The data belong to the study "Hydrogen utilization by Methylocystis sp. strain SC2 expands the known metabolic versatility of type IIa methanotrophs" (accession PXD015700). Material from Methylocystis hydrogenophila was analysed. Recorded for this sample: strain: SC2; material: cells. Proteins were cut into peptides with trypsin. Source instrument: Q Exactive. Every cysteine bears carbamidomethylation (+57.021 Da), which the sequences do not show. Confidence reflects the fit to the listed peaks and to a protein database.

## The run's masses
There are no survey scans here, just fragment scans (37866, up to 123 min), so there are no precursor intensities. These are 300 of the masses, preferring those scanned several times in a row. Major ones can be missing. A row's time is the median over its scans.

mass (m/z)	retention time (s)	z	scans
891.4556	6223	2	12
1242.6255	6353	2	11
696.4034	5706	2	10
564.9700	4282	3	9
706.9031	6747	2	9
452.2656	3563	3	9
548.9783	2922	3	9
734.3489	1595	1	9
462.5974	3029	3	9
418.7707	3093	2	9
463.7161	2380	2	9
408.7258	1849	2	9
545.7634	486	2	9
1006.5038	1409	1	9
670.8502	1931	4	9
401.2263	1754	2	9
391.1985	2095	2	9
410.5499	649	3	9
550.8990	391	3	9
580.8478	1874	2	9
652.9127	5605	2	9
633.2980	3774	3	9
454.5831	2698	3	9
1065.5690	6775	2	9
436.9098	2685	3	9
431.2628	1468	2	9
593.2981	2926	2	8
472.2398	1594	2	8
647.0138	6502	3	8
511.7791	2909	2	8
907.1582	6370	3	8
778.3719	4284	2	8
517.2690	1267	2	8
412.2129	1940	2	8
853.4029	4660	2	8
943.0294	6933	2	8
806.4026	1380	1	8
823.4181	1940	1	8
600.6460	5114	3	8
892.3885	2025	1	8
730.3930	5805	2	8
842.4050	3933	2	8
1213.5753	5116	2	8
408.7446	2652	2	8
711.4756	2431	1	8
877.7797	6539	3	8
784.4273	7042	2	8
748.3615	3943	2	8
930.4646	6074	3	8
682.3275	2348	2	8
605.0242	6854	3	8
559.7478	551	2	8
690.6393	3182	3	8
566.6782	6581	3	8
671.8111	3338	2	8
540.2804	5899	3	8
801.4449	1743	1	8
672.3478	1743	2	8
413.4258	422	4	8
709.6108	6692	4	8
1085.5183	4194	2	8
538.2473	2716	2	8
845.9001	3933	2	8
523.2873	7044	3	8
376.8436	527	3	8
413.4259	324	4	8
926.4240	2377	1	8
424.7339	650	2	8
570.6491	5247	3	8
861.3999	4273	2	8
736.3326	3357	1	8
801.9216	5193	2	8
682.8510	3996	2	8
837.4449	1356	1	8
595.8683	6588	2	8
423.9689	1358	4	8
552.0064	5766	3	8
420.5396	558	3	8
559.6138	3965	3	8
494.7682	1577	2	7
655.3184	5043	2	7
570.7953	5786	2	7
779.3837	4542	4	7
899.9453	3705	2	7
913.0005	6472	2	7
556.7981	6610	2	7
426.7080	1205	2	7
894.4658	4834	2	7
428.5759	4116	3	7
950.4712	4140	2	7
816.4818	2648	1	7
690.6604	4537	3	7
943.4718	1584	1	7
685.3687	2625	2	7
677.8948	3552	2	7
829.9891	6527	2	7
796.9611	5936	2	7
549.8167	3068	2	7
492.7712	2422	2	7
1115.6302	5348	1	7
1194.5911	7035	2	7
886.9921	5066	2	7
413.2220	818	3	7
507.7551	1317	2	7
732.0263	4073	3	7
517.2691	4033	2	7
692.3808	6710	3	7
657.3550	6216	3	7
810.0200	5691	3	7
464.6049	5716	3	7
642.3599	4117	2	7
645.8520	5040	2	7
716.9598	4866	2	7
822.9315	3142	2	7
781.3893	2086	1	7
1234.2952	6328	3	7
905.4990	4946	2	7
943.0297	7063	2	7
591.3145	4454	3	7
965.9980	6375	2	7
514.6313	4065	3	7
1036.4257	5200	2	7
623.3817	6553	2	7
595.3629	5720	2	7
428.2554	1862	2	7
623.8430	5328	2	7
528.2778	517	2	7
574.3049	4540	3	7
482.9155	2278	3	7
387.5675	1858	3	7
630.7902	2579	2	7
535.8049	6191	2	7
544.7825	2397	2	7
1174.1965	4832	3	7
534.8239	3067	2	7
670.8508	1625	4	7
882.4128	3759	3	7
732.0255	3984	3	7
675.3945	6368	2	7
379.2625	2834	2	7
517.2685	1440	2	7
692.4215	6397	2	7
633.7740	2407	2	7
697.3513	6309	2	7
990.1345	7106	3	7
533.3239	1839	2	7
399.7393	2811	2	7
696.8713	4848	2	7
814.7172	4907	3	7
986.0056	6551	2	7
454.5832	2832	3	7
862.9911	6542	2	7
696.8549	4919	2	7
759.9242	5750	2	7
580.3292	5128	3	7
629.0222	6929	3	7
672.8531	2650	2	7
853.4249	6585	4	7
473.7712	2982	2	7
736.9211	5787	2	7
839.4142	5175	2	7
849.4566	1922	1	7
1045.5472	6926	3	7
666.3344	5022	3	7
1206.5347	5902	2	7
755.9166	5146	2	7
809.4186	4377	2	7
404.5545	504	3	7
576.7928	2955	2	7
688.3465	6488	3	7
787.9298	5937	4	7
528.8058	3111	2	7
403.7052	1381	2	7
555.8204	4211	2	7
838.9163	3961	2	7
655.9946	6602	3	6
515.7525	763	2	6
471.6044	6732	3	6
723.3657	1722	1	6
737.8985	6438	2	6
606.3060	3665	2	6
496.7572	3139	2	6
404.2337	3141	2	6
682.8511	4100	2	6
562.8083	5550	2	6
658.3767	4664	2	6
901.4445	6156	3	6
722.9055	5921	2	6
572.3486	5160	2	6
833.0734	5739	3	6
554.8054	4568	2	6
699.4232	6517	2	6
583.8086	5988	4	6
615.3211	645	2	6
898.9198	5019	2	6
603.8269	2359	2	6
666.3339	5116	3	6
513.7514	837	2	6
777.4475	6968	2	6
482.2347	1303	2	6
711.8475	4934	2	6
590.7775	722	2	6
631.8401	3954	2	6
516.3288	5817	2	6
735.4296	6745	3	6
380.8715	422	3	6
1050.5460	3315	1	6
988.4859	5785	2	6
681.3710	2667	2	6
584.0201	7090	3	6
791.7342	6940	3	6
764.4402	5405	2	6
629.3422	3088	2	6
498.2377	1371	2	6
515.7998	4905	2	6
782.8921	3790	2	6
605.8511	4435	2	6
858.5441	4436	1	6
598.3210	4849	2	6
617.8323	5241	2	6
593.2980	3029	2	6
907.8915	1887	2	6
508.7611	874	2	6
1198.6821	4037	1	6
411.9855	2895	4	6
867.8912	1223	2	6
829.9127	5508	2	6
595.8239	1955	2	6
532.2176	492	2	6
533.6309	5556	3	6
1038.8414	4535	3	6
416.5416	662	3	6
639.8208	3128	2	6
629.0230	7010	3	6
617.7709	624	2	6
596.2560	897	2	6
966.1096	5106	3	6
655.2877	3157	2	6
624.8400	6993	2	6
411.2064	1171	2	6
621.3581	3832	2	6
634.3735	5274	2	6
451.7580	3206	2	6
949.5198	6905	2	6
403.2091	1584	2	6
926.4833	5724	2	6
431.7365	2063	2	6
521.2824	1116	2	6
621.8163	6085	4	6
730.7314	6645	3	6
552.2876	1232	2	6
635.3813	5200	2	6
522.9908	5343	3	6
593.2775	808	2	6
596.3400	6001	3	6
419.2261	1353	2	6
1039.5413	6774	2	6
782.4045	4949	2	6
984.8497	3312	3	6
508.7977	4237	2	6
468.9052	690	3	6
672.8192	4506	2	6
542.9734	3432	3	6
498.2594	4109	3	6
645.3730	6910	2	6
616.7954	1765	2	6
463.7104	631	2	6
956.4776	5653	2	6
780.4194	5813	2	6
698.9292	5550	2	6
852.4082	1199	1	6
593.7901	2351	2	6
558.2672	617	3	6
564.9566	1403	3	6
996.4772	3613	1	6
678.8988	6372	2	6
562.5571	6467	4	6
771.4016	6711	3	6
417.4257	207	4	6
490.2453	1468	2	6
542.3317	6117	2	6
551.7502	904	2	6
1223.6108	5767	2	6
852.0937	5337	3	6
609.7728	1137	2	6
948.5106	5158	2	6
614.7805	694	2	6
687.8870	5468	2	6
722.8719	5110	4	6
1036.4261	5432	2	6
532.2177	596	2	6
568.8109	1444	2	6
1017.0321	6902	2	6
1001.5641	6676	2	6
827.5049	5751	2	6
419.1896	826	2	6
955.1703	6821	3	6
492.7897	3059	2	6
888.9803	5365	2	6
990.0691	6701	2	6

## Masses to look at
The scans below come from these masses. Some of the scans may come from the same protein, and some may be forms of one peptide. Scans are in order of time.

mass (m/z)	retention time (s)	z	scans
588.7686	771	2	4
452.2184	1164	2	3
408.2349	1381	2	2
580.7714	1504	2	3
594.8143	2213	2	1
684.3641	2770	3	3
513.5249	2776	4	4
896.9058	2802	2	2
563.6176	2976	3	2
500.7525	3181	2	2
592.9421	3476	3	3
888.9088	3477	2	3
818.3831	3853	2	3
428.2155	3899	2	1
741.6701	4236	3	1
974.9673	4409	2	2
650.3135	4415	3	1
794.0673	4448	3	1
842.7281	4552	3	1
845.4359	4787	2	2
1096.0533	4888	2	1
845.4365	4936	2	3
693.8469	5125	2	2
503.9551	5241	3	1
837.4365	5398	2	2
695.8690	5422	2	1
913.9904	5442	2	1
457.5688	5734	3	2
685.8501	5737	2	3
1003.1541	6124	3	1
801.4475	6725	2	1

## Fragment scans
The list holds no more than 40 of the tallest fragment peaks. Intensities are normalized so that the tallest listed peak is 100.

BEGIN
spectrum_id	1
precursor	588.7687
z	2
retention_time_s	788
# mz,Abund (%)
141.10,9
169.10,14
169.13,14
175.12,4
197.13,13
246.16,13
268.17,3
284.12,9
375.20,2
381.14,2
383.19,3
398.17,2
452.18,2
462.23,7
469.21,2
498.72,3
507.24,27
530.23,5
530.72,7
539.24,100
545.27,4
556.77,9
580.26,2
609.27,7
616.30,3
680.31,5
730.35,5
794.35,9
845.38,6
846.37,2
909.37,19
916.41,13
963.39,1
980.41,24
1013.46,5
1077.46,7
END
Rank 1: VPADNAM(ox)SEAR (99%)
Protein: Di-heme enzyme (F7D13_10785, A0ABX6EK03, Methylocystis rosea)
Peak labels: 175.12 y1, 246.16 y2, 375.20 y3, 462.23 y4, 609.27 y5, 680.31 y6, 794.35 y7, 909.37 y8, 980.41 y9, 1077.46 y10, 539.24 y10²⁺, 197.13 b2, 268.17 b3, 383.19 b4, 545.27 y5-CH4SO, 616.30 y6-CH4SO, 730.35 y7-CH4SO, 845.38 y8-CH4SO, 916.41 y9-CH4SO, 963.39 y9-NH3, 1013.46 y10-CH4SO, 507.24 y10-CH4SO²⁺, 530.23 y10-H2O²⁺, 530.72 y10-NH3²⁺, 169.13 a2, 556.77 prec-CH4SO²⁺, 580.26 prec-NH3²⁺, 141.10 internal PA-CO, 169.10 internal PA, 284.12 internal PAD, 398.17 internal PADN, 469.21 internal PADNA

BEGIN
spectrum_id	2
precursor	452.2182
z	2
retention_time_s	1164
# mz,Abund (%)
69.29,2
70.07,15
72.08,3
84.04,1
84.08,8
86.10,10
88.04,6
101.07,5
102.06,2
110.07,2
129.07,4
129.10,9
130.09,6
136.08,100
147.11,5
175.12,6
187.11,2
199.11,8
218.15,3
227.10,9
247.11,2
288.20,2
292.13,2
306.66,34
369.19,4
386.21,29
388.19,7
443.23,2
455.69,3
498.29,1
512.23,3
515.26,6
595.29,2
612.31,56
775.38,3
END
Rank 1: GAYPEPNR (98%)
Protein: Di-heme enzyme (F7D13_10785, A0ABX6EK03, Methylocystis rosea)
Peak labels: 175.12 y1, 386.21 y3, 515.26 y4, 612.31 y5, 306.66 y5²⁺, 775.38 y6, 388.19 y6²⁺, 129.07 b2, 292.13 b3, 369.19 y3-NH3, 595.29 y5-NH3, 101.07 a2, 199.11 internal PE-CO, 227.10 internal PE, 70.07 P immonium, 84.04 E-H2O immonium, 102.06 E immonium, 136.08 Y immonium

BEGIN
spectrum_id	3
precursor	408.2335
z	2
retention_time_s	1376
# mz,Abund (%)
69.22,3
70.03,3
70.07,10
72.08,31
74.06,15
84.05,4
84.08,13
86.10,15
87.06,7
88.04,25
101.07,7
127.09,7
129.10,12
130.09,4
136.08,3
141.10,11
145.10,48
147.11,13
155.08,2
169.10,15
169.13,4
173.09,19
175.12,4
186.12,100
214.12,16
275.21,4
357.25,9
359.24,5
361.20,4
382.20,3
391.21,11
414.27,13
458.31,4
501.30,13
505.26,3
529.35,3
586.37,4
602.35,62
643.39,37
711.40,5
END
Rank 1: NVTSGPLK (99%)
Protein: Di-heme enzyme (F7D13_10785, A0ABX6EK03, Methylocystis rosea)
Peak labels: 147.11 y1, 357.25 y3, 414.27 y4, 501.30 y5, 602.35 y6, 214.12 b2, 129.10 y1-H2O, 130.09 y1-NH3, 87.06 a1, 186.12 a2, 127.09 internal GP-CO, 155.08 internal GP, 70.07 P immonium, 72.08 V immonium, 74.06 T immonium, 84.08 K-NH3 immonium, 86.10 L/I immonium
Probably co-isolated: TAGGAVLAR, charge 2, m/z 408.24; its peaks: 173.09 b2, 175.12 y1, 359.24 y3, 458.31 y4, 529.35 y5, 586.37 y6, 643.39 y7

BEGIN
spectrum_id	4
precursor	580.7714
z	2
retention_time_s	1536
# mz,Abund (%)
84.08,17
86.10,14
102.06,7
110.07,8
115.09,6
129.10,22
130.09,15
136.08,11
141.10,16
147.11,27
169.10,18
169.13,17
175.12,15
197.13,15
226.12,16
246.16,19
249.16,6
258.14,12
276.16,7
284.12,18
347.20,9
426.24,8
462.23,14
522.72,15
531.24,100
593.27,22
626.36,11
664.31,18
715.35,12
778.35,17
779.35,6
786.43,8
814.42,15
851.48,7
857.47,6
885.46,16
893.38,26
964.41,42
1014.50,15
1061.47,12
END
Against scan 1, the neutral mass is about 15.99 Da lighter. The peaks in common include scan 1's b2, y1, y2 and y4. Moved by the same mass: scan 1's y5 to 593.27, y6 to 664.31, y7 to 778.35, y8 to 893.38, y9 to 964.41.
Rank 1: VPADNAMSEAR (99%)
Protein: Di-heme enzyme (F7D13_10785, A0ABX6EK03, Methylocystis rosea)
Peak labels: 175.12 y1, 246.16 y2, 462.23 y4, 593.27 y5, 664.31 y6, 778.35 y7, 893.38 y8, 964.41 y9, 1061.47 y10, 531.24 y10²⁺, 197.13 b2, 522.72 y10-NH3²⁺, 169.13 a2, 141.10 internal PA-CO, 169.10 internal PA, 284.12 internal PAD, 102.06 E immonium

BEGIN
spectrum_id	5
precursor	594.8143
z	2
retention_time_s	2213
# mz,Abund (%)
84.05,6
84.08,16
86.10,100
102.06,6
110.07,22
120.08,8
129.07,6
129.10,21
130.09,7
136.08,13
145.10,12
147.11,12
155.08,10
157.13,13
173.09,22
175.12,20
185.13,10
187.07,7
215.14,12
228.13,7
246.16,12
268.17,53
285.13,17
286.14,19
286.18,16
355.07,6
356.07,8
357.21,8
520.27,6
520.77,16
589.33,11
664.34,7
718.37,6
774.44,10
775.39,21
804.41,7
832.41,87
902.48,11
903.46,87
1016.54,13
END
Rank 1: ATLSPEETRGK (60%)
Protein: Di-heme enzyme (F7D13_10785, A0ABX6EK03, Methylocystis rosea), if the peptide is right
Peak labels: 147.11 y1, 903.46 y8, 1016.54 y9, 173.09 b2, 286.18 b3, 129.10 y1-H2O, 130.09 y1-NH3, 155.08 b2-H2O, 268.17 b3-H2O, 145.10 a2, 215.14 internal TL, 84.05 E-H2O immonium, 84.08 K-NH3 immonium, 86.10 L/I immonium, 102.06 E immonium

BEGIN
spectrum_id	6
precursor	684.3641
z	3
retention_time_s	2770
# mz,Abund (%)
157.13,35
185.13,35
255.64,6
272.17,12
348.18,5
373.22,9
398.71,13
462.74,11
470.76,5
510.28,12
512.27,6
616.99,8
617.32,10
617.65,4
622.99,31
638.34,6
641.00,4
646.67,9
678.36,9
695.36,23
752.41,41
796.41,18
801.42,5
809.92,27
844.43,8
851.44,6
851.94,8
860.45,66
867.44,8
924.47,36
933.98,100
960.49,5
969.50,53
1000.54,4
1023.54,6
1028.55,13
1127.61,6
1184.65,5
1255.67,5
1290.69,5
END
Rank 1: LAFTDGRPVAVGATGQHTPR (99%)
Protein: Di-heme enzyme (F7D13_10785, A0ABX6EK03, Methylocystis rosea)
Peak labels: 272.17 y2, 373.22 y3, 510.28 y4, 255.64 y4²⁺, 638.34 y5, 695.36 y6, 348.18 y6²⁺, 796.41 y7, 398.71 y7²⁺, 867.44 y8, 924.47 y9, 462.74 y9²⁺, 1023.54 y10, 512.27 y10²⁺, 1290.69 y13, 752.41 y15²⁺, 809.92 y16²⁺, 860.45 y17²⁺, 933.98 y18²⁺, 622.99 y18³⁺, 969.50 y19²⁺, 646.67 y19³⁺, 185.13 b2, 1028.55 b10, 1127.61 b11, 1184.65 b12, 1255.67 b13, 801.42 y16-NH3²⁺, 851.44 y17-H2O²⁺, 851.94 y17-NH3²⁺, 960.49 y19-H2O²⁺, 157.13 a2, 678.36 prec-H2O³⁺

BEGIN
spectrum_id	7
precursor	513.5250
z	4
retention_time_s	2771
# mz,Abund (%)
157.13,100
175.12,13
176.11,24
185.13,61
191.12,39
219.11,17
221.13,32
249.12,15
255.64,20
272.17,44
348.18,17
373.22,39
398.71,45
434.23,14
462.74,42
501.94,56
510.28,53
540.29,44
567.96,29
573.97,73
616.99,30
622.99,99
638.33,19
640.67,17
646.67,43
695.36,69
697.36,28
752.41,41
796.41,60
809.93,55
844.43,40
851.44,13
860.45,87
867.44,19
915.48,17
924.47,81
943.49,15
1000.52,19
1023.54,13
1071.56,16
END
The same neutral mass as scan 6, at another charge and at about the same time. Recurring here: that scan's y9, y9²⁺, y10, y15²⁺, y16²⁺, y17²⁺, y18³⁺ and y19³⁺.
Rank 1: LAFTDGRPVAVGATGQHTPR (99%)
Protein: Di-heme enzyme (F7D13_10785, A0ABX6EK03, Methylocystis rosea)
Peak labels: 175.12 y1, 272.17 y2, 373.22 y3, 510.28 y4, 255.64 y4²⁺, 638.33 y5, 695.36 y6, 348.18 y6²⁺, 796.41 y7, 398.71 y7²⁺, 867.44 y8, 434.23 y8²⁺, 924.47 y9, 462.74 y9²⁺, 1023.54 y10, 752.41 y15²⁺, 501.94 y15³⁺, 809.93 y16²⁺, 540.29 y16³⁺, 860.45 y17²⁺, 573.97 y17³⁺, 622.99 y18³⁺, 646.67 y19³⁺, 185.13 b2, 851.44 y17-H2O²⁺, 157.13 a2, 191.12 internal AF-CO, 219.11 internal AF, 221.13 internal FT-CO, 249.12 internal FT

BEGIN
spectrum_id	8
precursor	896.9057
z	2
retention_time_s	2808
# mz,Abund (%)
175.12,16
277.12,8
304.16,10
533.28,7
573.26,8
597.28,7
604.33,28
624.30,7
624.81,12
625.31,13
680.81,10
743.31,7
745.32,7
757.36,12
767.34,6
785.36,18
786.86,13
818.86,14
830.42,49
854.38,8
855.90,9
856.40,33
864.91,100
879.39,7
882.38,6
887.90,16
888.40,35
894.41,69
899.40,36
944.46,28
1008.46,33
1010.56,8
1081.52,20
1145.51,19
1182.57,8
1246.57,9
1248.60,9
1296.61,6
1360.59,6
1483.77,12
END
Rank 1: GVFENTHNPAEM(ox)GAFR (99%)
Protein: Di-heme enzyme (F7D13_10785, A0ABX6EK03, Methylocystis rosea)
Peak labels: 175.12 y1, 597.28 y5, 894.41 y8, 1008.46 y9, 1145.51 y10, 573.26 y10²⁺, 1246.57 y11, 1360.59 y12, 680.81 y12²⁺, 745.32 y13²⁺, 818.86 y14²⁺, 304.16 b3, 785.36 b7, 899.40 b8, 533.28 y5-CH4SO, 830.42 y8-CH4SO, 944.46 y9-CH4SO, 1081.52 y10-CH4SO, 1182.57 y11-CH4SO, 1296.61 y12-CH4SO, 786.86 y14-CH4SO²⁺, 767.34 b7-H2O, 882.38 b8-NH3, 757.36 a7, 864.91 prec-CH4SO²⁺, 887.90 prec-H2O²⁺, 888.40 prec-NH3²⁺, 277.12 internal FE

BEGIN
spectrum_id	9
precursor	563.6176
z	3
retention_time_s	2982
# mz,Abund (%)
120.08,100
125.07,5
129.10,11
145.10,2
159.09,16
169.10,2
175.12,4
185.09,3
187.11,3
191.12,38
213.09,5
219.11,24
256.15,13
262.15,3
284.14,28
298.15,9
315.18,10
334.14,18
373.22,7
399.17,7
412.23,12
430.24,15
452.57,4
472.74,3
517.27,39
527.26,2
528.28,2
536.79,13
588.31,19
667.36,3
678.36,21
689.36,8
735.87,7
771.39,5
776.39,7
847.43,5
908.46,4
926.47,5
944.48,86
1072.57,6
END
Rank 1: unidentified

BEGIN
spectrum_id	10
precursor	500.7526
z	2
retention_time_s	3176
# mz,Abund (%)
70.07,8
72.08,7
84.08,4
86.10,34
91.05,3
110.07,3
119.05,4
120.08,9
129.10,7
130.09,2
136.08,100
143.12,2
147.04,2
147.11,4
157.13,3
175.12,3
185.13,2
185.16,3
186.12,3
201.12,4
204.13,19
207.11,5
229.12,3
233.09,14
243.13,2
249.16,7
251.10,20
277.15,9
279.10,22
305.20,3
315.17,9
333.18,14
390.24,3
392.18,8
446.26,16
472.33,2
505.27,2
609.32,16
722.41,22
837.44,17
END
Rank 1: YDLYLEGK (99%)
Protein: Di-heme enzyme (F7D13_10785, A0ABX6EK03, Methylocystis rosea)
Peak labels: 147.11 y1, 204.13 y2, 333.18 y3, 446.26 y4, 609.32 y5, 722.41 y6, 837.44 y7, 279.10 b2, 392.18 b3, 129.10 y1-H2O, 130.09 y1-NH3, 186.12 y2-H2O, 315.17 y3-H2O, 251.10 a2, 201.12 internal DL-CO, 229.12 internal DL, 243.13 internal LE, 249.16 internal LY-CO, 277.15 internal LY, 390.24 internal LYL, 505.27 internal DLYL, 84.08 K-NH3 immonium, 86.10 L/I immonium, 136.08 Y immonium

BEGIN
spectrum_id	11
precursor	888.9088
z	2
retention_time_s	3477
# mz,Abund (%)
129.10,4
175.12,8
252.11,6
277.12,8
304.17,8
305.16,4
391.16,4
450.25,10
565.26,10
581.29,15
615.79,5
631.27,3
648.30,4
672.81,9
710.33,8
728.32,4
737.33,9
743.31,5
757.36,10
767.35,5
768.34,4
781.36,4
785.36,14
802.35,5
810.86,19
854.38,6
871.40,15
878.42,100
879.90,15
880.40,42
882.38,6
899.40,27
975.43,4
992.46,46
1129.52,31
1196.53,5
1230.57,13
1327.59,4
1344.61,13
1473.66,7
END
Relative to scan 8, this peptide measures about 15.99 Da lighter. The peaks in common include scan 8's b3, b7, b8 and y1. Shifted by that mass, divided by the ion's charge: scan 8's y5 to 581.29, y8 to 878.42, y9 to 992.46, y10 to 1129.52, y10²⁺ to 565.26.
Rank 1: GVFENTHNPAEMGAFR (99%)
Protein: Di-heme enzyme (F7D13_10785, A0ABX6EK03, Methylocystis rosea)
Peak labels: 175.12 y1, 450.25 y4, 581.29 y5, 710.33 y6, 781.36 y7, 878.42 y8, 992.46 y9, 1129.52 y10, 565.26 y10²⁺, 1230.57 y11, 615.79 y11²⁺, 1344.61 y12, 672.81 y12²⁺, 1473.66 y13, 737.33 y13²⁺, 810.86 y14²⁺, 304.17 b3, 648.30 b6, 785.36 b7, 899.40 b8, 1196.53 b11, 1327.59 b12, 728.32 b14²⁺, 305.16 y2-NH3, 975.43 y9-NH3, 802.35 y14-NH3²⁺, 631.27 b6-NH3, 767.35 b7-H2O, 768.34 b7-NH3, 882.38 b8-NH3, 129.10 a2, 757.36 a7, 879.90 prec-H2O²⁺, 880.40 prec-NH3²⁺, 252.11 internal HN, 277.12 internal FE, 391.16 internal FEN

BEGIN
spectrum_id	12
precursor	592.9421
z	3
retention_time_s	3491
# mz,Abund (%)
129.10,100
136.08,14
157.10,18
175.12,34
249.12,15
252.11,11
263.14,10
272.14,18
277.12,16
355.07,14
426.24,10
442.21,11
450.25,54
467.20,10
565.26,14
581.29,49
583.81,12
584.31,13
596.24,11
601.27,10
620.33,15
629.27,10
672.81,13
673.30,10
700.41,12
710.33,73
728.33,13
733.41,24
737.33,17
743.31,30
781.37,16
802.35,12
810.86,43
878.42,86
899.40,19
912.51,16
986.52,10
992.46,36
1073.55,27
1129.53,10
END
The same neutral mass as scan 11, at another charge and at about the same time. Shared peaks include that scan's y7, y8, y9, y10, y10²⁺, y12²⁺, y13²⁺ and y14²⁺.
Rank 1: GVFENTHNPAEMGAFR (99%)
Protein: Di-heme enzyme (F7D13_10785, A0ABX6EK03, Methylocystis rosea)
Peak labels: 175.12 y1, 450.25 y4, 581.29 y5, 710.33 y6, 781.37 y7, 878.42 y8, 992.46 y9, 1129.53 y10, 565.26 y10²⁺, 672.81 y12²⁺, 737.33 y13²⁺, 810.86 y14²⁺, 157.10 b2, 899.40 b8, 728.33 b14²⁺, 802.35 y14-NH3²⁺, 129.10 a2, 249.12 internal FE-CO, 252.11 internal HN, 277.12 internal FE, 467.20 internal NTHN

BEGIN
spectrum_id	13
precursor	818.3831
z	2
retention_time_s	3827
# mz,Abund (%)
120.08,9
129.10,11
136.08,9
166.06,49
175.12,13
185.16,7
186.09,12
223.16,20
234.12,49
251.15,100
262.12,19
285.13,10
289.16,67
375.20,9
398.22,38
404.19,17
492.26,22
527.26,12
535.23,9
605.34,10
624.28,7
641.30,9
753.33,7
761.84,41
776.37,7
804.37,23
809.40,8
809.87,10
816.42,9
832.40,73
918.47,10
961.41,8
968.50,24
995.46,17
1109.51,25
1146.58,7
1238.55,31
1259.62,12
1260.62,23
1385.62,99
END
Rank 1: unknown

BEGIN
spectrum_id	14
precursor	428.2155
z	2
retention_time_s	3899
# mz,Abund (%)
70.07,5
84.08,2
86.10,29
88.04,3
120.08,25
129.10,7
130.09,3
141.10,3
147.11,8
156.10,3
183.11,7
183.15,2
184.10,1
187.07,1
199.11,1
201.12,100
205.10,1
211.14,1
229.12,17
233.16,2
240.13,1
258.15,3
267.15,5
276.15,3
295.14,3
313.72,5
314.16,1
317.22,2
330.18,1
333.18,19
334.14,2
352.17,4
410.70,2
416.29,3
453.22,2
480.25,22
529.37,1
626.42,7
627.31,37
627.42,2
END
Rank 1: DLFFGEK (99%)
Protein: Di-heme enzyme (F7D13_10785, A0ABX6EK03, Methylocystis rosea)
Peak labels: 147.11 y1, 276.15 y2, 333.18 y3, 480.25 y4, 627.31 y5, 314.16 y5²⁺, 229.12 b2, 129.10 y1-H2O, 130.09 y1-NH3, 258.15 y2-H2O, 88.04 a1, 201.12 a2, 187.07 internal GE, 205.10 internal FG, 267.15 internal FF-CO, 295.14 internal FF, 334.14 internal FGE, 352.17 internal FFG, 84.08 K-NH3 immonium, 86.10 L/I immonium, 120.08 F immonium
Probably co-isolated: IDPLVGLK, charge 2, m/z 427.77; its peaks: 317.22 y3, 416.29 y4, 529.37 y5, 626.42 y6

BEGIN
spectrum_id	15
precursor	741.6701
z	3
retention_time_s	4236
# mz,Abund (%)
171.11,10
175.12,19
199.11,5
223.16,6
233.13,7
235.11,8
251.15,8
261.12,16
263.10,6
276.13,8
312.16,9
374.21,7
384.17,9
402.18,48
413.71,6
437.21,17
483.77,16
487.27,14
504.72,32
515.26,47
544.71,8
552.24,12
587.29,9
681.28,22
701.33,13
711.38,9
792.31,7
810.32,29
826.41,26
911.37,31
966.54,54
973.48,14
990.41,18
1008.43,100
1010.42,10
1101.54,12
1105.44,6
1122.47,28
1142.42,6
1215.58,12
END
Rank 1: YTHIPVDFQNPTEEDFDR (99%)
Protein: DSP-PTPase phosphatase fused to NAD+ Kinase domain-containing protein (F7D13_05085, A0ABX6EF94, Methylocystis rosea)
Peak labels: 175.12 y1, 437.21 y3, 552.24 y4, 681.28 y5, 810.32 y6, 911.37 y7, 1008.43 y8, 504.72 y8²⁺, 1122.47 y9, 402.18 b3, 515.26 b4, 711.38 b6, 826.41 b7, 413.71 b7²⁺, 973.48 b8, 1101.54 b9, 1215.58 b10, 792.31 y6-H2O, 990.41 y8-H2O, 1105.44 y9-NH3, 384.17 b3-H2O, 487.27 a4, 171.11 internal PT-CO, 199.11 internal PT, 223.16 internal HI-CO, 235.11 internal DF-CO, 251.15 internal HI, 263.10 internal DF, 276.13 internal FQ, 312.16 internal PVD, 587.29 internal PVDFQ, 701.33 internal PVDFQN

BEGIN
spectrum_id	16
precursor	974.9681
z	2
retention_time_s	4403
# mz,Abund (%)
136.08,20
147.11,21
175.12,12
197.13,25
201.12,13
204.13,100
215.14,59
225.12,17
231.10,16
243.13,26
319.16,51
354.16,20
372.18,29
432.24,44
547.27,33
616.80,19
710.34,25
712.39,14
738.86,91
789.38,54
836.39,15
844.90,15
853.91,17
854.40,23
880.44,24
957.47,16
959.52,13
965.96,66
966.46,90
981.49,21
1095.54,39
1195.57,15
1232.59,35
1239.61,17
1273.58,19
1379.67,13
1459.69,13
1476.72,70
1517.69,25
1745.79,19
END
Rank 1: EIETPFHNTGLYDLDGK (99%)
Protein: Di-heme enzyme (F7D13_10785, A0ABX6EK03, Methylocystis rosea)
Peak labels: 147.11 y1, 204.13 y2, 319.16 y3, 432.24 y4, 547.27 y5, 710.34 y6, 880.44 y8, 981.49 y9, 1095.54 y10, 1232.59 y11, 616.80 y11²⁺, 1379.67 y12, 1476.72 y13, 738.86 y13²⁺, 789.38 y14²⁺, 853.91 y15²⁺, 243.13 b2, 372.18 b3, 854.40 b7, 1239.61 b11, 1517.69 b13, 1745.79 b15, 1459.69 y13-NH3, 844.90 y15-H2O²⁺, 225.12 b2-H2O, 354.16 b3-H2O, 836.39 b7-H2O, 215.14 a2, 965.96 prec-H2O²⁺, 966.46 prec-NH3²⁺, 231.10 internal ET, 136.08 Y immonium

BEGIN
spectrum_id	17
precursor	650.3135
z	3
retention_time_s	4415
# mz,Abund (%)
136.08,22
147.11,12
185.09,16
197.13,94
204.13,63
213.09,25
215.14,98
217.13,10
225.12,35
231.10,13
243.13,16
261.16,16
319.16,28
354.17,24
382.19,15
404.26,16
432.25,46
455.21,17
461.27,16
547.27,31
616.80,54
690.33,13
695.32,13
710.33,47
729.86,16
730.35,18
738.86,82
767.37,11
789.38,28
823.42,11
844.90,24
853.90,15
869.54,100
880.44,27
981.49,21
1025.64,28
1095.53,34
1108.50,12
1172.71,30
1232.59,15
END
The same neutral mass as scan 16, in a different charge state and at about the same time. Shared peaks include that scan's y8, y9, y10, y11, y11²⁺, y13²⁺, y14²⁺ and y15²⁺.
Rank 1: EIETPFHNTGLYDLDGK (99%)
Protein: Di-heme enzyme (F7D13_10785, A0ABX6EK03, Methylocystis rosea)
Peak labels: 147.11 y1, 204.13 y2, 319.16 y3, 547.27 y5, 710.33 y6, 823.42 y7, 880.44 y8, 981.49 y9, 1095.53 y10, 1232.59 y11, 616.80 y11²⁺, 690.33 y12²⁺, 738.86 y13²⁺, 789.38 y14²⁺, 853.90 y15²⁺, 243.13 b2, 729.86 y13-H2O²⁺, 730.35 y13-NH3²⁺, 844.90 y15-H2O²⁺, 225.12 b2-H2O, 354.17 b3-H2O, 455.21 b4-H2O, 1108.50 b10-H2O, 215.14 a2, 213.09 internal ET-H2O, 231.10 internal ET, 382.19 internal PFH, 136.08 Y immonium
Probably co-isolated: KFGVPVLVSINK, charge 2, m/z 650.90; its peaks: 261.16 y2, 461.27 y4, 869.54 y8, 1025.64 y10, 1172.71 y11

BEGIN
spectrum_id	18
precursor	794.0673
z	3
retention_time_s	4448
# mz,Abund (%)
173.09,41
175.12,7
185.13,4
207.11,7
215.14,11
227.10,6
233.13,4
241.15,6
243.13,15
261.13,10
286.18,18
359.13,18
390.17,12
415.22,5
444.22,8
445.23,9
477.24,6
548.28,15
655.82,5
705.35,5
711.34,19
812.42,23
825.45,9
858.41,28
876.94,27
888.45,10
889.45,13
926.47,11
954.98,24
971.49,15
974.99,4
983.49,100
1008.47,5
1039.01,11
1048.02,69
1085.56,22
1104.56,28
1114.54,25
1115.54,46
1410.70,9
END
Rank 1: no confident match

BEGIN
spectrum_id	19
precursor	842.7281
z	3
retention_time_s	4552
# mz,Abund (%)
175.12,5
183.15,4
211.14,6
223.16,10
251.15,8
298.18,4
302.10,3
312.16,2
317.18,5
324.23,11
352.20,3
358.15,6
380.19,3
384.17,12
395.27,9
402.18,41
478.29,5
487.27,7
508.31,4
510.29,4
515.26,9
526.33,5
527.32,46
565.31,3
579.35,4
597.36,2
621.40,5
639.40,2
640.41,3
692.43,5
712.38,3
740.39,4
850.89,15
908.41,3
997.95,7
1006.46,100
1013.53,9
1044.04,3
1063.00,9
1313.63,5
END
Against scan 15, the neutral mass is about 303.17 Da heavier. Recurring here: scan 15's b3, b4 and y1.
Rank 1: YTHIPVDFQNPTEEDFDRFR (90%)
Protein: DSP-PTPase phosphatase fused to NAD+ Kinase domain-containing protein (F7D13_05085, A0ABX6EF94, Methylocystis rosea)
Peak labels: 175.12 y1, 478.29 y3, 850.89 y13²⁺, 908.41 y14²⁺, 1006.46 y16²⁺, 1063.00 y17²⁺, 402.18 b3, 515.26 b4, 997.95 y16-NH3²⁺, 384.17 b3-H2O, 487.27 a4, 183.15 internal IP-CO, 211.14 internal IP, 223.16 internal HI-CO, 251.15 internal HI, 312.16 internal PVD, 352.20 internal THI
Probably co-isolated: DEGAGDQGIMFGYAVR, charge 2, m/z 843.38; its peaks: 302.10 b3, 565.31 y5, 712.38 y6, 1013.53 y9, 1313.63 y12

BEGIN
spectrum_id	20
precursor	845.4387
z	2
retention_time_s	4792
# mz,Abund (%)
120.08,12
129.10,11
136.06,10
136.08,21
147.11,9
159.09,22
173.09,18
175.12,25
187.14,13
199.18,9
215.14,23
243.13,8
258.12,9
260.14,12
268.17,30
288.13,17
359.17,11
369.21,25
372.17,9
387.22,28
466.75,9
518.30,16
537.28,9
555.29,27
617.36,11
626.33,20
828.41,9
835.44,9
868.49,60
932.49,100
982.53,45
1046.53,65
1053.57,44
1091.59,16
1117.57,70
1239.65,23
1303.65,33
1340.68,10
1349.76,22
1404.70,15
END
Rank 1: ATLTWANPAM(ox)VTLER (90%)
Protein: Di-heme enzyme (F7D13_10785, A0ABX6EK03, Methylocystis rosea)
Peak labels: 175.12 y1, 518.30 y4, 617.36 y5, 835.44 y7, 932.49 y8, 466.75 y8²⁺, 1046.53 y9, 1117.57 y10, 1303.65 y11, 1404.70 y12, 173.09 b2, 387.22 b4, 868.49 y8-CH4SO, 982.53 y9-CH4SO, 1053.57 y10-CH4SO, 1239.65 y11-CH4SO, 268.17 b3-H2O, 369.21 b4-H2O, 555.29 b5-H2O, 626.33 b6-H2O, 187.14 internal TL-CO, 215.14 internal TL, 243.13 internal LE, 258.12 internal WA, 260.14 internal TW-CO, 288.13 internal TW, 359.17 internal TWA, 372.17 internal WAN, 159.09 W immonium

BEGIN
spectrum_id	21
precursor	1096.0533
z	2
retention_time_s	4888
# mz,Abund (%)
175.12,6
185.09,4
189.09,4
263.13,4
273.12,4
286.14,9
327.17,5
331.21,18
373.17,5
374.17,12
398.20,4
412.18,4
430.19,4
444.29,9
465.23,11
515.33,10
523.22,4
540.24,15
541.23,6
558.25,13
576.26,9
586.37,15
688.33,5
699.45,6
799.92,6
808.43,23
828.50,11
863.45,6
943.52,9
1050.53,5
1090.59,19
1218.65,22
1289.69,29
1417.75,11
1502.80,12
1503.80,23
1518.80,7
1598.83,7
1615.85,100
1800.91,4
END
Rank 1: TTTSGQPTQAQFDEIAALGVR (99%)
Protein: DSP-PTPase phosphatase fused to NAD+ Kinase domain-containing protein (F7D13_05085, A0ABX6EF94, Methylocystis rosea)
Peak labels: 175.12 y1, 331.21 y3, 444.29 y4, 515.33 y5, 586.37 y6, 699.45 y7, 828.50 y8, 943.52 y9, 1090.59 y10, 1218.65 y11, 1289.69 y12, 1417.75 y13, 1518.80 y14, 1615.85 y15, 808.43 y15²⁺, 576.26 b6, 1598.83 y15-NH3, 799.92 y15-NH3²⁺, 863.45 y16-H2O²⁺, 185.09 b2-H2O, 286.14 b3-H2O, 373.17 b4-H2O, 430.19 b5-H2O, 558.25 b6-H2O, 189.09 internal TS, 273.12 internal SGQ, 327.17 internal QPT, 374.17 internal TSGQ, 398.20 internal PTQA

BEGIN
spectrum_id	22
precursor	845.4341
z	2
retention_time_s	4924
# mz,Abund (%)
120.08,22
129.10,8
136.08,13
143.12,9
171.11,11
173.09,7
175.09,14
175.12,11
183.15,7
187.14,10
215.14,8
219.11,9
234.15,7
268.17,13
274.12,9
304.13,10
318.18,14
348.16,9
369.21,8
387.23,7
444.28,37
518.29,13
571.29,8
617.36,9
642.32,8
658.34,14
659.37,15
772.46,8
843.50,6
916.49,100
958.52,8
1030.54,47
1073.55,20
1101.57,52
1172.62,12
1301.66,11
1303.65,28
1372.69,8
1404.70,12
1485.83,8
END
The same precursor as scan 20, but 2 min later. A modification may sit on another residue here, which would move the fragments between the two sites. Recurring here: scan 20's b2, b4, y1, y5, y11 and y12.
Rank 1: ATLTW(ox)ANPAMVTLER (75%)
Protein: Di-heme enzyme (F7D13_10785, A0ABX6EK03, Methylocystis rosea), if the peptide is right
Peak labels: 175.12 y1, 617.36 y5, 916.49 y8, 1030.54 y9, 1101.57 y10, 1303.65 y11, 1404.70 y12, 173.09 b2, 387.23 b4, 268.17 b3-H2O, 369.21 b4-H2O, 571.29 b5-H2O, 642.32 b6-H2O, 187.14 internal TL-CO, 215.14 internal TL, 274.12 internal W(ox)A, 304.13 internal TW(ox)

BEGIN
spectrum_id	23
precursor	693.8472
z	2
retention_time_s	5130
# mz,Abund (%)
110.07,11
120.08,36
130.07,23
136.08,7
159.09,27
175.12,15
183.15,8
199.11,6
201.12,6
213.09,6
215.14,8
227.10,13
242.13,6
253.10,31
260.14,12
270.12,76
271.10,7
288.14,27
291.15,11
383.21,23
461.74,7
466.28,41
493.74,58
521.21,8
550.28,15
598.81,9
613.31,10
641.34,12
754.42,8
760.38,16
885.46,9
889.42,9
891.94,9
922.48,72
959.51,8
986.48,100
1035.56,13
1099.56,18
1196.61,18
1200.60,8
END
Rank 1: WTLPEFM(ox)PPPR (99%)
Protein: Di-heme enzyme (F7D13_10785, A0ABX6EK03, Methylocystis rosea)
Peak labels: 175.12 y1, 466.28 y4, 613.31 y5, 760.38 y6, 889.42 y7, 986.48 y8, 493.74 y8²⁺, 1099.56 y9, 550.28 y9²⁺, 1200.60 y10, 288.14 b2, 922.48 y8-CH4SO, 461.74 y8-CH4SO²⁺, 1035.56 y9-CH4SO, 270.12 b2-H2O, 383.21 b3-H2O, 260.14 a2, 199.11 internal PE-CO, 215.14 internal TL, 227.10 internal PE, 521.21 internal PEFM(ox), 120.08 F immonium, 159.09 W immonium

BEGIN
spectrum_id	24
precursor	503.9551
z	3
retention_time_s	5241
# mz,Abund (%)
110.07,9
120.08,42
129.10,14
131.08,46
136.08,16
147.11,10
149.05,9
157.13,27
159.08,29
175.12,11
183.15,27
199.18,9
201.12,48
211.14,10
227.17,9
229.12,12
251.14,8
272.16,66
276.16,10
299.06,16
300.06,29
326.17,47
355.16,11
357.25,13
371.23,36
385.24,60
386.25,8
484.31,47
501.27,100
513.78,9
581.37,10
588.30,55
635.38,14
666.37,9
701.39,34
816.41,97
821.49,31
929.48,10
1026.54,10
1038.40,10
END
Rank 1: SALIVPIDLSPQEK (99%)
Protein: Di-heme enzyme (F7D13_10785, A0ABX6EK03, Methylocystis rosea)
Peak labels: 147.11 y1, 276.16 y2, 501.27 y4, 251.14 y4²⁺, 588.30 y5, 701.39 y6, 816.41 y7, 1026.54 y9, 513.78 y9²⁺, 159.08 b2, 272.16 b3, 385.24 b4, 484.31 b5, 581.37 b6, 129.10 y1-H2O, 131.08 a2, 357.25 a4, 183.15 internal PI-CO, 199.18 internal LI-CO, 201.12 internal LS, 211.14 internal PI, 227.17 internal LI, 229.12 internal ID, 326.17 internal PID, 355.16 internal PQE

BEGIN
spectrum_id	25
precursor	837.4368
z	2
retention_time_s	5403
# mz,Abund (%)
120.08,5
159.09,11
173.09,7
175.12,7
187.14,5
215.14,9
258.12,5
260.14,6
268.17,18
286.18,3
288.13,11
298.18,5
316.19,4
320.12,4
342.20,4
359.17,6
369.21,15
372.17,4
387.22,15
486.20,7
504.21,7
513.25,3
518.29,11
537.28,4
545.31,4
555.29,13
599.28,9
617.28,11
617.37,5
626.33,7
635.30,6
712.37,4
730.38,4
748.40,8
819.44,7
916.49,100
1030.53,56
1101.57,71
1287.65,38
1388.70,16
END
Against scan 20, the neutral mass is about 16.00 Da lighter. Recurring here: scan 20's b2, b4, y1, y4 and y5. Moved by the same mass: that scan's y7 to 819.44, y8 to 916.49, y9 to 1030.53, y10 to 1101.57, y11 to 1287.65.
Rank 1: ATLTWANPAMVTLER (99%)
Protein: Di-heme enzyme (F7D13_10785, A0ABX6EK03, Methylocystis rosea)
Peak labels: 175.12 y1, 518.29 y4, 617.37 y5, 748.40 y6, 819.44 y7, 916.49 y8, 1030.53 y9, 1101.57 y10, 1287.65 y11, 1388.70 y12, 173.09 b2, 286.18 b3, 387.22 b4, 268.17 b3-H2O, 369.21 b4-H2O, 555.29 b5-H2O, 626.33 b6-H2O, 187.14 internal TL-CO, 215.14 internal TL, 258.12 internal WA, 260.14 internal TW-CO, 288.13 internal TW, 298.18 internal TLT-H2O, 316.19 internal TLT, 359.17 internal TWA, 372.17 internal WAN, 159.09 W immonium

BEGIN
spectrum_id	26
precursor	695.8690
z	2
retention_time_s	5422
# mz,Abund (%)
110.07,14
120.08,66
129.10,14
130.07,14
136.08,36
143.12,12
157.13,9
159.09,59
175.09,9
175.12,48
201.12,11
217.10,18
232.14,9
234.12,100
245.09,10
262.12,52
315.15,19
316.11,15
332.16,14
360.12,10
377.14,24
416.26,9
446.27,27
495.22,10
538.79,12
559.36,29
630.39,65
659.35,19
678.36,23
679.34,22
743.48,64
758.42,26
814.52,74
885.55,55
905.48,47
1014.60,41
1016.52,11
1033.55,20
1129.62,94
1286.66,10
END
Rank 1: VAWQFVQDLAGR as its M+1 isotope (99%)
Protein: ATP-binding protein (F7D13_04545, A0ABX6EFI2, Methylocystis rosea)
Peak labels: 175.12 y1, 232.14 y2, 416.26 y4, 659.35 y6, 758.42 y7, 905.48 y8, 1033.55 y9, 1016.52 y9-NH3, 143.12 a2, 120.08 F immonium, 159.09 W immonium

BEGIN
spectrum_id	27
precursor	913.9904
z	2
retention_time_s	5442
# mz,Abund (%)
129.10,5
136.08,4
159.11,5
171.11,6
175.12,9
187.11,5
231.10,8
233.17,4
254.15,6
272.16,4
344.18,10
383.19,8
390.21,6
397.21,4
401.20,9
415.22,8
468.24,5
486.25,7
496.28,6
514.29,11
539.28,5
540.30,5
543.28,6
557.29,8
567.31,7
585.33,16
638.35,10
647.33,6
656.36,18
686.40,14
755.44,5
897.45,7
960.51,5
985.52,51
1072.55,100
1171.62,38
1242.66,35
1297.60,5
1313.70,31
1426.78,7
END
Rank 1: unknown

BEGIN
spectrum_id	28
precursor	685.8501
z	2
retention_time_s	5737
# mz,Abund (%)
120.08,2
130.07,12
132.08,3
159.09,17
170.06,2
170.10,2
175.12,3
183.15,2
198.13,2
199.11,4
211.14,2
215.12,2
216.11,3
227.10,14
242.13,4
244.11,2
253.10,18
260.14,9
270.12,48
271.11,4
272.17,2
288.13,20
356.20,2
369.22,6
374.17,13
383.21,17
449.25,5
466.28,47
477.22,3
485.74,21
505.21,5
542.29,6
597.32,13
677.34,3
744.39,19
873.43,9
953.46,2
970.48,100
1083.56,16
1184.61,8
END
Compared with scan 23, the neutral mass is about 15.99 Da lighter. Shared peaks include that scan's b2, y1 and y4. Moved by the same mass, divided by the ion's charge: scan 23's y5 to 597.32, y6 to 744.39, y7 to 873.43, y8 to 970.48, y8²⁺ to 485.74.
Rank 1: WTLPEFMPPPR (99%)
Protein: Di-heme enzyme (F7D13_10785, A0ABX6EK03, Methylocystis rosea)
Peak labels: 175.12 y1, 272.17 y2, 369.22 y3, 466.28 y4, 597.32 y5, 744.39 y6, 873.43 y7, 970.48 y8, 485.74 y8²⁺, 1083.56 y9, 542.29 y9²⁺, 1184.61 y10, 288.13 b2, 449.25 y4-NH3, 953.46 y8-NH3, 270.12 b2-H2O, 383.21 b3-H2O, 260.14 a2, 677.34 prec-NH3²⁺, 183.15 internal LP-CO, 199.11 internal PE-CO, 211.14 internal LP, 227.10 internal PE, 374.17 internal PEF, 505.21 internal PEFM, 120.08 F immonium, 159.09 W immonium

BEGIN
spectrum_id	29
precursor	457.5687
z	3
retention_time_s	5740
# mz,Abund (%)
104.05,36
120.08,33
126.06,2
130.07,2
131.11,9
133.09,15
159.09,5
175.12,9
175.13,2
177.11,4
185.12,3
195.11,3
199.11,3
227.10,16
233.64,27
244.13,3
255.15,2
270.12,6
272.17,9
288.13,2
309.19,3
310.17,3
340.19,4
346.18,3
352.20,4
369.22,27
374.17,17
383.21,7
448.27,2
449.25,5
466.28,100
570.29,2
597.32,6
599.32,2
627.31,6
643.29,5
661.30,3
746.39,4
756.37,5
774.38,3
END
Same neutral mass as scan 28, in a different charge state and at about the same time. The peaks in common include that scan's b2, y1, y2, y3, y4 and y5.
Rank 1: WTLPEFMPPPR (99%)
Protein: Di-heme enzyme (F7D13_10785, A0ABX6EK03, Methylocystis rosea)
Peak labels: 175.12 y1, 272.17 y2, 369.22 y3, 185.12 y3²⁺, 466.28 y4, 233.64 y4²⁺, 597.32 y5, 288.13 b2, 627.31 b5, 774.38 b6, 255.15 y2-NH3, 352.20 y3-NH3, 448.27 y4-H2O, 449.25 y4-NH3, 270.12 b2-H2O, 383.21 b3-H2O, 756.37 b6-H2O, 599.32 a5, 746.39 a6, 195.11 internal PP, 199.11 internal PE-CO, 227.10 internal PE, 340.19 internal LPE, 374.17 internal PEF, 104.05 M immonium, 120.08 F immonium, 159.09 W immonium

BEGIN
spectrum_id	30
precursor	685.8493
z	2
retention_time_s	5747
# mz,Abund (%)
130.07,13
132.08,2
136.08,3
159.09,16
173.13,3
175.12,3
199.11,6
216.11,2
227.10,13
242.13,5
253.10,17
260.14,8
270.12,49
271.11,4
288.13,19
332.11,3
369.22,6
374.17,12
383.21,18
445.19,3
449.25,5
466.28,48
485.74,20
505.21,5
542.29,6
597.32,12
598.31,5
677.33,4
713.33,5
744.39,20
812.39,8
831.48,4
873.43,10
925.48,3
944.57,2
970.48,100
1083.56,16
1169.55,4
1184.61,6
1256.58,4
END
The same neutral mass as scan 29, in a different charge state and at about the same time. The peaks in common include that scan's b2, y1, y3, y4 and y5.
Rank 1: WTLPEFMPPPR (99%)
Protein: Di-heme enzyme (F7D13_10785, A0ABX6EK03, Methylocystis rosea)
Peak labels: 175.12 y1, 369.22 y3, 466.28 y4, 597.32 y5, 744.39 y6, 873.43 y7, 970.48 y8, 485.74 y8²⁺, 1083.56 y9, 542.29 y9²⁺, 1184.61 y10, 288.13 b2, 449.25 y4-NH3, 270.12 b2-H2O, 383.21 b3-H2O, 260.14 a2, 677.33 prec-NH3²⁺, 199.11 internal PE-CO, 227.10 internal PE, 374.17 internal PEF, 505.21 internal PEFM, 159.09 W immonium
Probably co-isolated: ISDEIVDEFFR, charge 2, m/z 685.33; its peaks: 445.19 b4, 713.33 y5, 812.39 y6, 925.48 y7, 1169.55 y9, 1256.58 y10

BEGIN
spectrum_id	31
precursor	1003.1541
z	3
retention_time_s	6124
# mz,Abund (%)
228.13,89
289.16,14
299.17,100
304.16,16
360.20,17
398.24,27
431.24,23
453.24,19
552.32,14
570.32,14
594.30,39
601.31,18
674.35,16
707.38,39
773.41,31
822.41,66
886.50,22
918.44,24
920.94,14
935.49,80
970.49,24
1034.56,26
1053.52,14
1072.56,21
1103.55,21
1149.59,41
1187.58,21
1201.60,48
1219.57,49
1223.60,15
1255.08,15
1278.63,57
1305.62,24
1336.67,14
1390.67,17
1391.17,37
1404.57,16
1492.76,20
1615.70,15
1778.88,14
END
Rank 1: NIAVTAPYMHDGSVATLDDVIDIYAAGGR as its M+2 isotope (90%)
Protein: Di-heme enzyme (F7D13_10785, A0ABX6EK03, Methylocystis rosea)
Peak labels: 289.16 y3, 360.20 y4, 431.24 y5, 594.30 y6, 707.38 y7, 822.41 y8, 935.49 y9, 1034.56 y10, 1149.59 y11, 228.13 b2, 299.17 b3, 398.24 b4, 570.32 b6, 552.32 b6-H2O

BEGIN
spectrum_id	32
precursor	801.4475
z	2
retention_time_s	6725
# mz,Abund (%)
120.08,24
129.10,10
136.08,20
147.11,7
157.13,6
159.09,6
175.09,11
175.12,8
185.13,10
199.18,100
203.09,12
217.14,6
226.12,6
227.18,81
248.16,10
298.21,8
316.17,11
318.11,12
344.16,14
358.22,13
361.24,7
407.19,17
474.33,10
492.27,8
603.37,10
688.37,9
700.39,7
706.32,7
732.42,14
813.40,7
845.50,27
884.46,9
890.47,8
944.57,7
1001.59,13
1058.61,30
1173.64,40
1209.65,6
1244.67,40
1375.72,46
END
Rank 1: LIMADGGVIEELLTK (99%)
Protein: SRPBCC family protein (EHO51_04235, A0A3G8M204, Methylocystis rosea)
Peak labels: 147.11 y1, 248.16 y2, 361.24 y3, 474.33 y4, 603.37 y5, 732.42 y6, 845.50 y7, 944.57 y8, 1001.59 y9, 1058.61 y10, 1173.64 y11, 1244.67 y12, 1375.72 y13, 227.18 b2, 358.22 b3, 129.10 y1-H2O, 199.18 a2, 175.09 internal MA-CO, 203.09 internal MA, 316.17 internal IMA, 318.11 internal MAD

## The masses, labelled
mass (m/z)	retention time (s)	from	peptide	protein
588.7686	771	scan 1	VPADNAM(ox)SEAR	Di-heme enzyme (A0ABX6EK03)
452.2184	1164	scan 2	GAYPEPNR	Di-heme enzyme (A0ABX6EK03)
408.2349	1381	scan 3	NVTSGPLK	Di-heme enzyme (A0ABX6EK03)
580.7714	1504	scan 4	VPADNAMSEAR	Di-heme enzyme (A0ABX6EK03)
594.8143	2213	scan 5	ATLSPEETRGK (uncertain)	Di-heme enzyme (A0ABX6EK03), if the peptide is right
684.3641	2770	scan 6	LAFTDGRPVAVGATGQHTPR	Di-heme enzyme (A0ABX6EK03)
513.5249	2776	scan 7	LAFTDGRPVAVGATGQHTPR	Di-heme enzyme (A0ABX6EK03)
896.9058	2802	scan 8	GVFENTHNPAEM(ox)GAFR	Di-heme enzyme (A0ABX6EK03)
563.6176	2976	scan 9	no label	-
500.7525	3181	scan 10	YDLYLEGK	Di-heme enzyme (A0ABX6EK03)
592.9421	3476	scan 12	GVFENTHNPAEMGAFR	Di-heme enzyme (A0ABX6EK03)
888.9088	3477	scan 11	GVFENTHNPAEMGAFR	Di-heme enzyme (A0ABX6EK03)
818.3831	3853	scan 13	no label	-
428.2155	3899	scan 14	DLFFGEK	Di-heme enzyme (A0ABX6EK03)
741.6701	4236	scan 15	YTHIPVDFQNPTEEDFDR	DSP-PTPase phosphatase fused to NAD+ Kinase domain-containing protein (A0ABX6EF94)
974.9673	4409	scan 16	EIETPFHNTGLYDLDGK	Di-heme enzyme (A0ABX6EK03)
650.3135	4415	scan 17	EIETPFHNTGLYDLDGK	Di-heme enzyme (A0ABX6EK03)
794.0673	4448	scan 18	no label	-
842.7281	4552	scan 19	YTHIPVDFQNPTEEDFDRFR	DSP-PTPase phosphatase fused to NAD+ Kinase domain-containing protein (A0ABX6EF94)
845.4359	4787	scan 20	ATLTWANPAM(ox)VTLER	Di-heme enzyme (A0ABX6EK03)
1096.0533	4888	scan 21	TTTSGQPTQAQFDEIAALGVR	DSP-PTPase phosphatase fused to NAD+ Kinase domain-containing protein (A0ABX6EF94)
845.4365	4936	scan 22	ATLTW(ox)ANPAMVTLER (uncertain)	Di-heme enzyme (A0ABX6EK03), if the peptide is right
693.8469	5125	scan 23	WTLPEFM(ox)PPPR	Di-heme enzyme (A0ABX6EK03)
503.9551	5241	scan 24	SALIVPIDLSPQEK	Di-heme enzyme (A0ABX6EK03)
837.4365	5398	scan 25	ATLTWANPAMVTLER	Di-heme enzyme (A0ABX6EK03)
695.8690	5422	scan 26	VAWQFVQDLAGR as its M+1 isotope	ATP-binding protein (A0ABX6EFI2)
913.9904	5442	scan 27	no label	-
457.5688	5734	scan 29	WTLPEFMPPPR	Di-heme enzyme (A0ABX6EK03)
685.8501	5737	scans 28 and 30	WTLPEFMPPPR	Di-heme enzyme (A0ABX6EK03)
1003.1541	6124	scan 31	NIAVTAPYMHDGSVATLDDVIDIYAAGGR as its M+2 isotope	Di-heme enzyme (A0ABX6EK03)
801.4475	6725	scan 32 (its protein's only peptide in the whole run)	LIMADGGVIEELLTK	SRPBCC family protein (A0A3G8M204) (rests on one peptide)

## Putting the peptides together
- Scans 1, 2, 3, 4, 6, 7, 8, 10, 11, 12, 14, 16, 17, 20, 23, 24, 25, 28, 29, 30 and 31: 12 peptides of Di-heme enzyme (F7D13_10785, A0ABX6EK03, Methylocystis rosea). These scans cover residues 32-53, 82-101, 113-127, 199-206, 218-224, 247-287, 293-329 and 339-352 of its 392 residues. Scans 5 and 22 may belong here too.
- Scans 15, 19 and 21: 3 peptides of DSP-PTPase phosphatase fused to NAD+ Kinase domain-containing protein (F7D13_05085, A0ABX6EF94, Methylocystis rosea). These scans cover residues 21-41 and 69-88 of its 155 residues.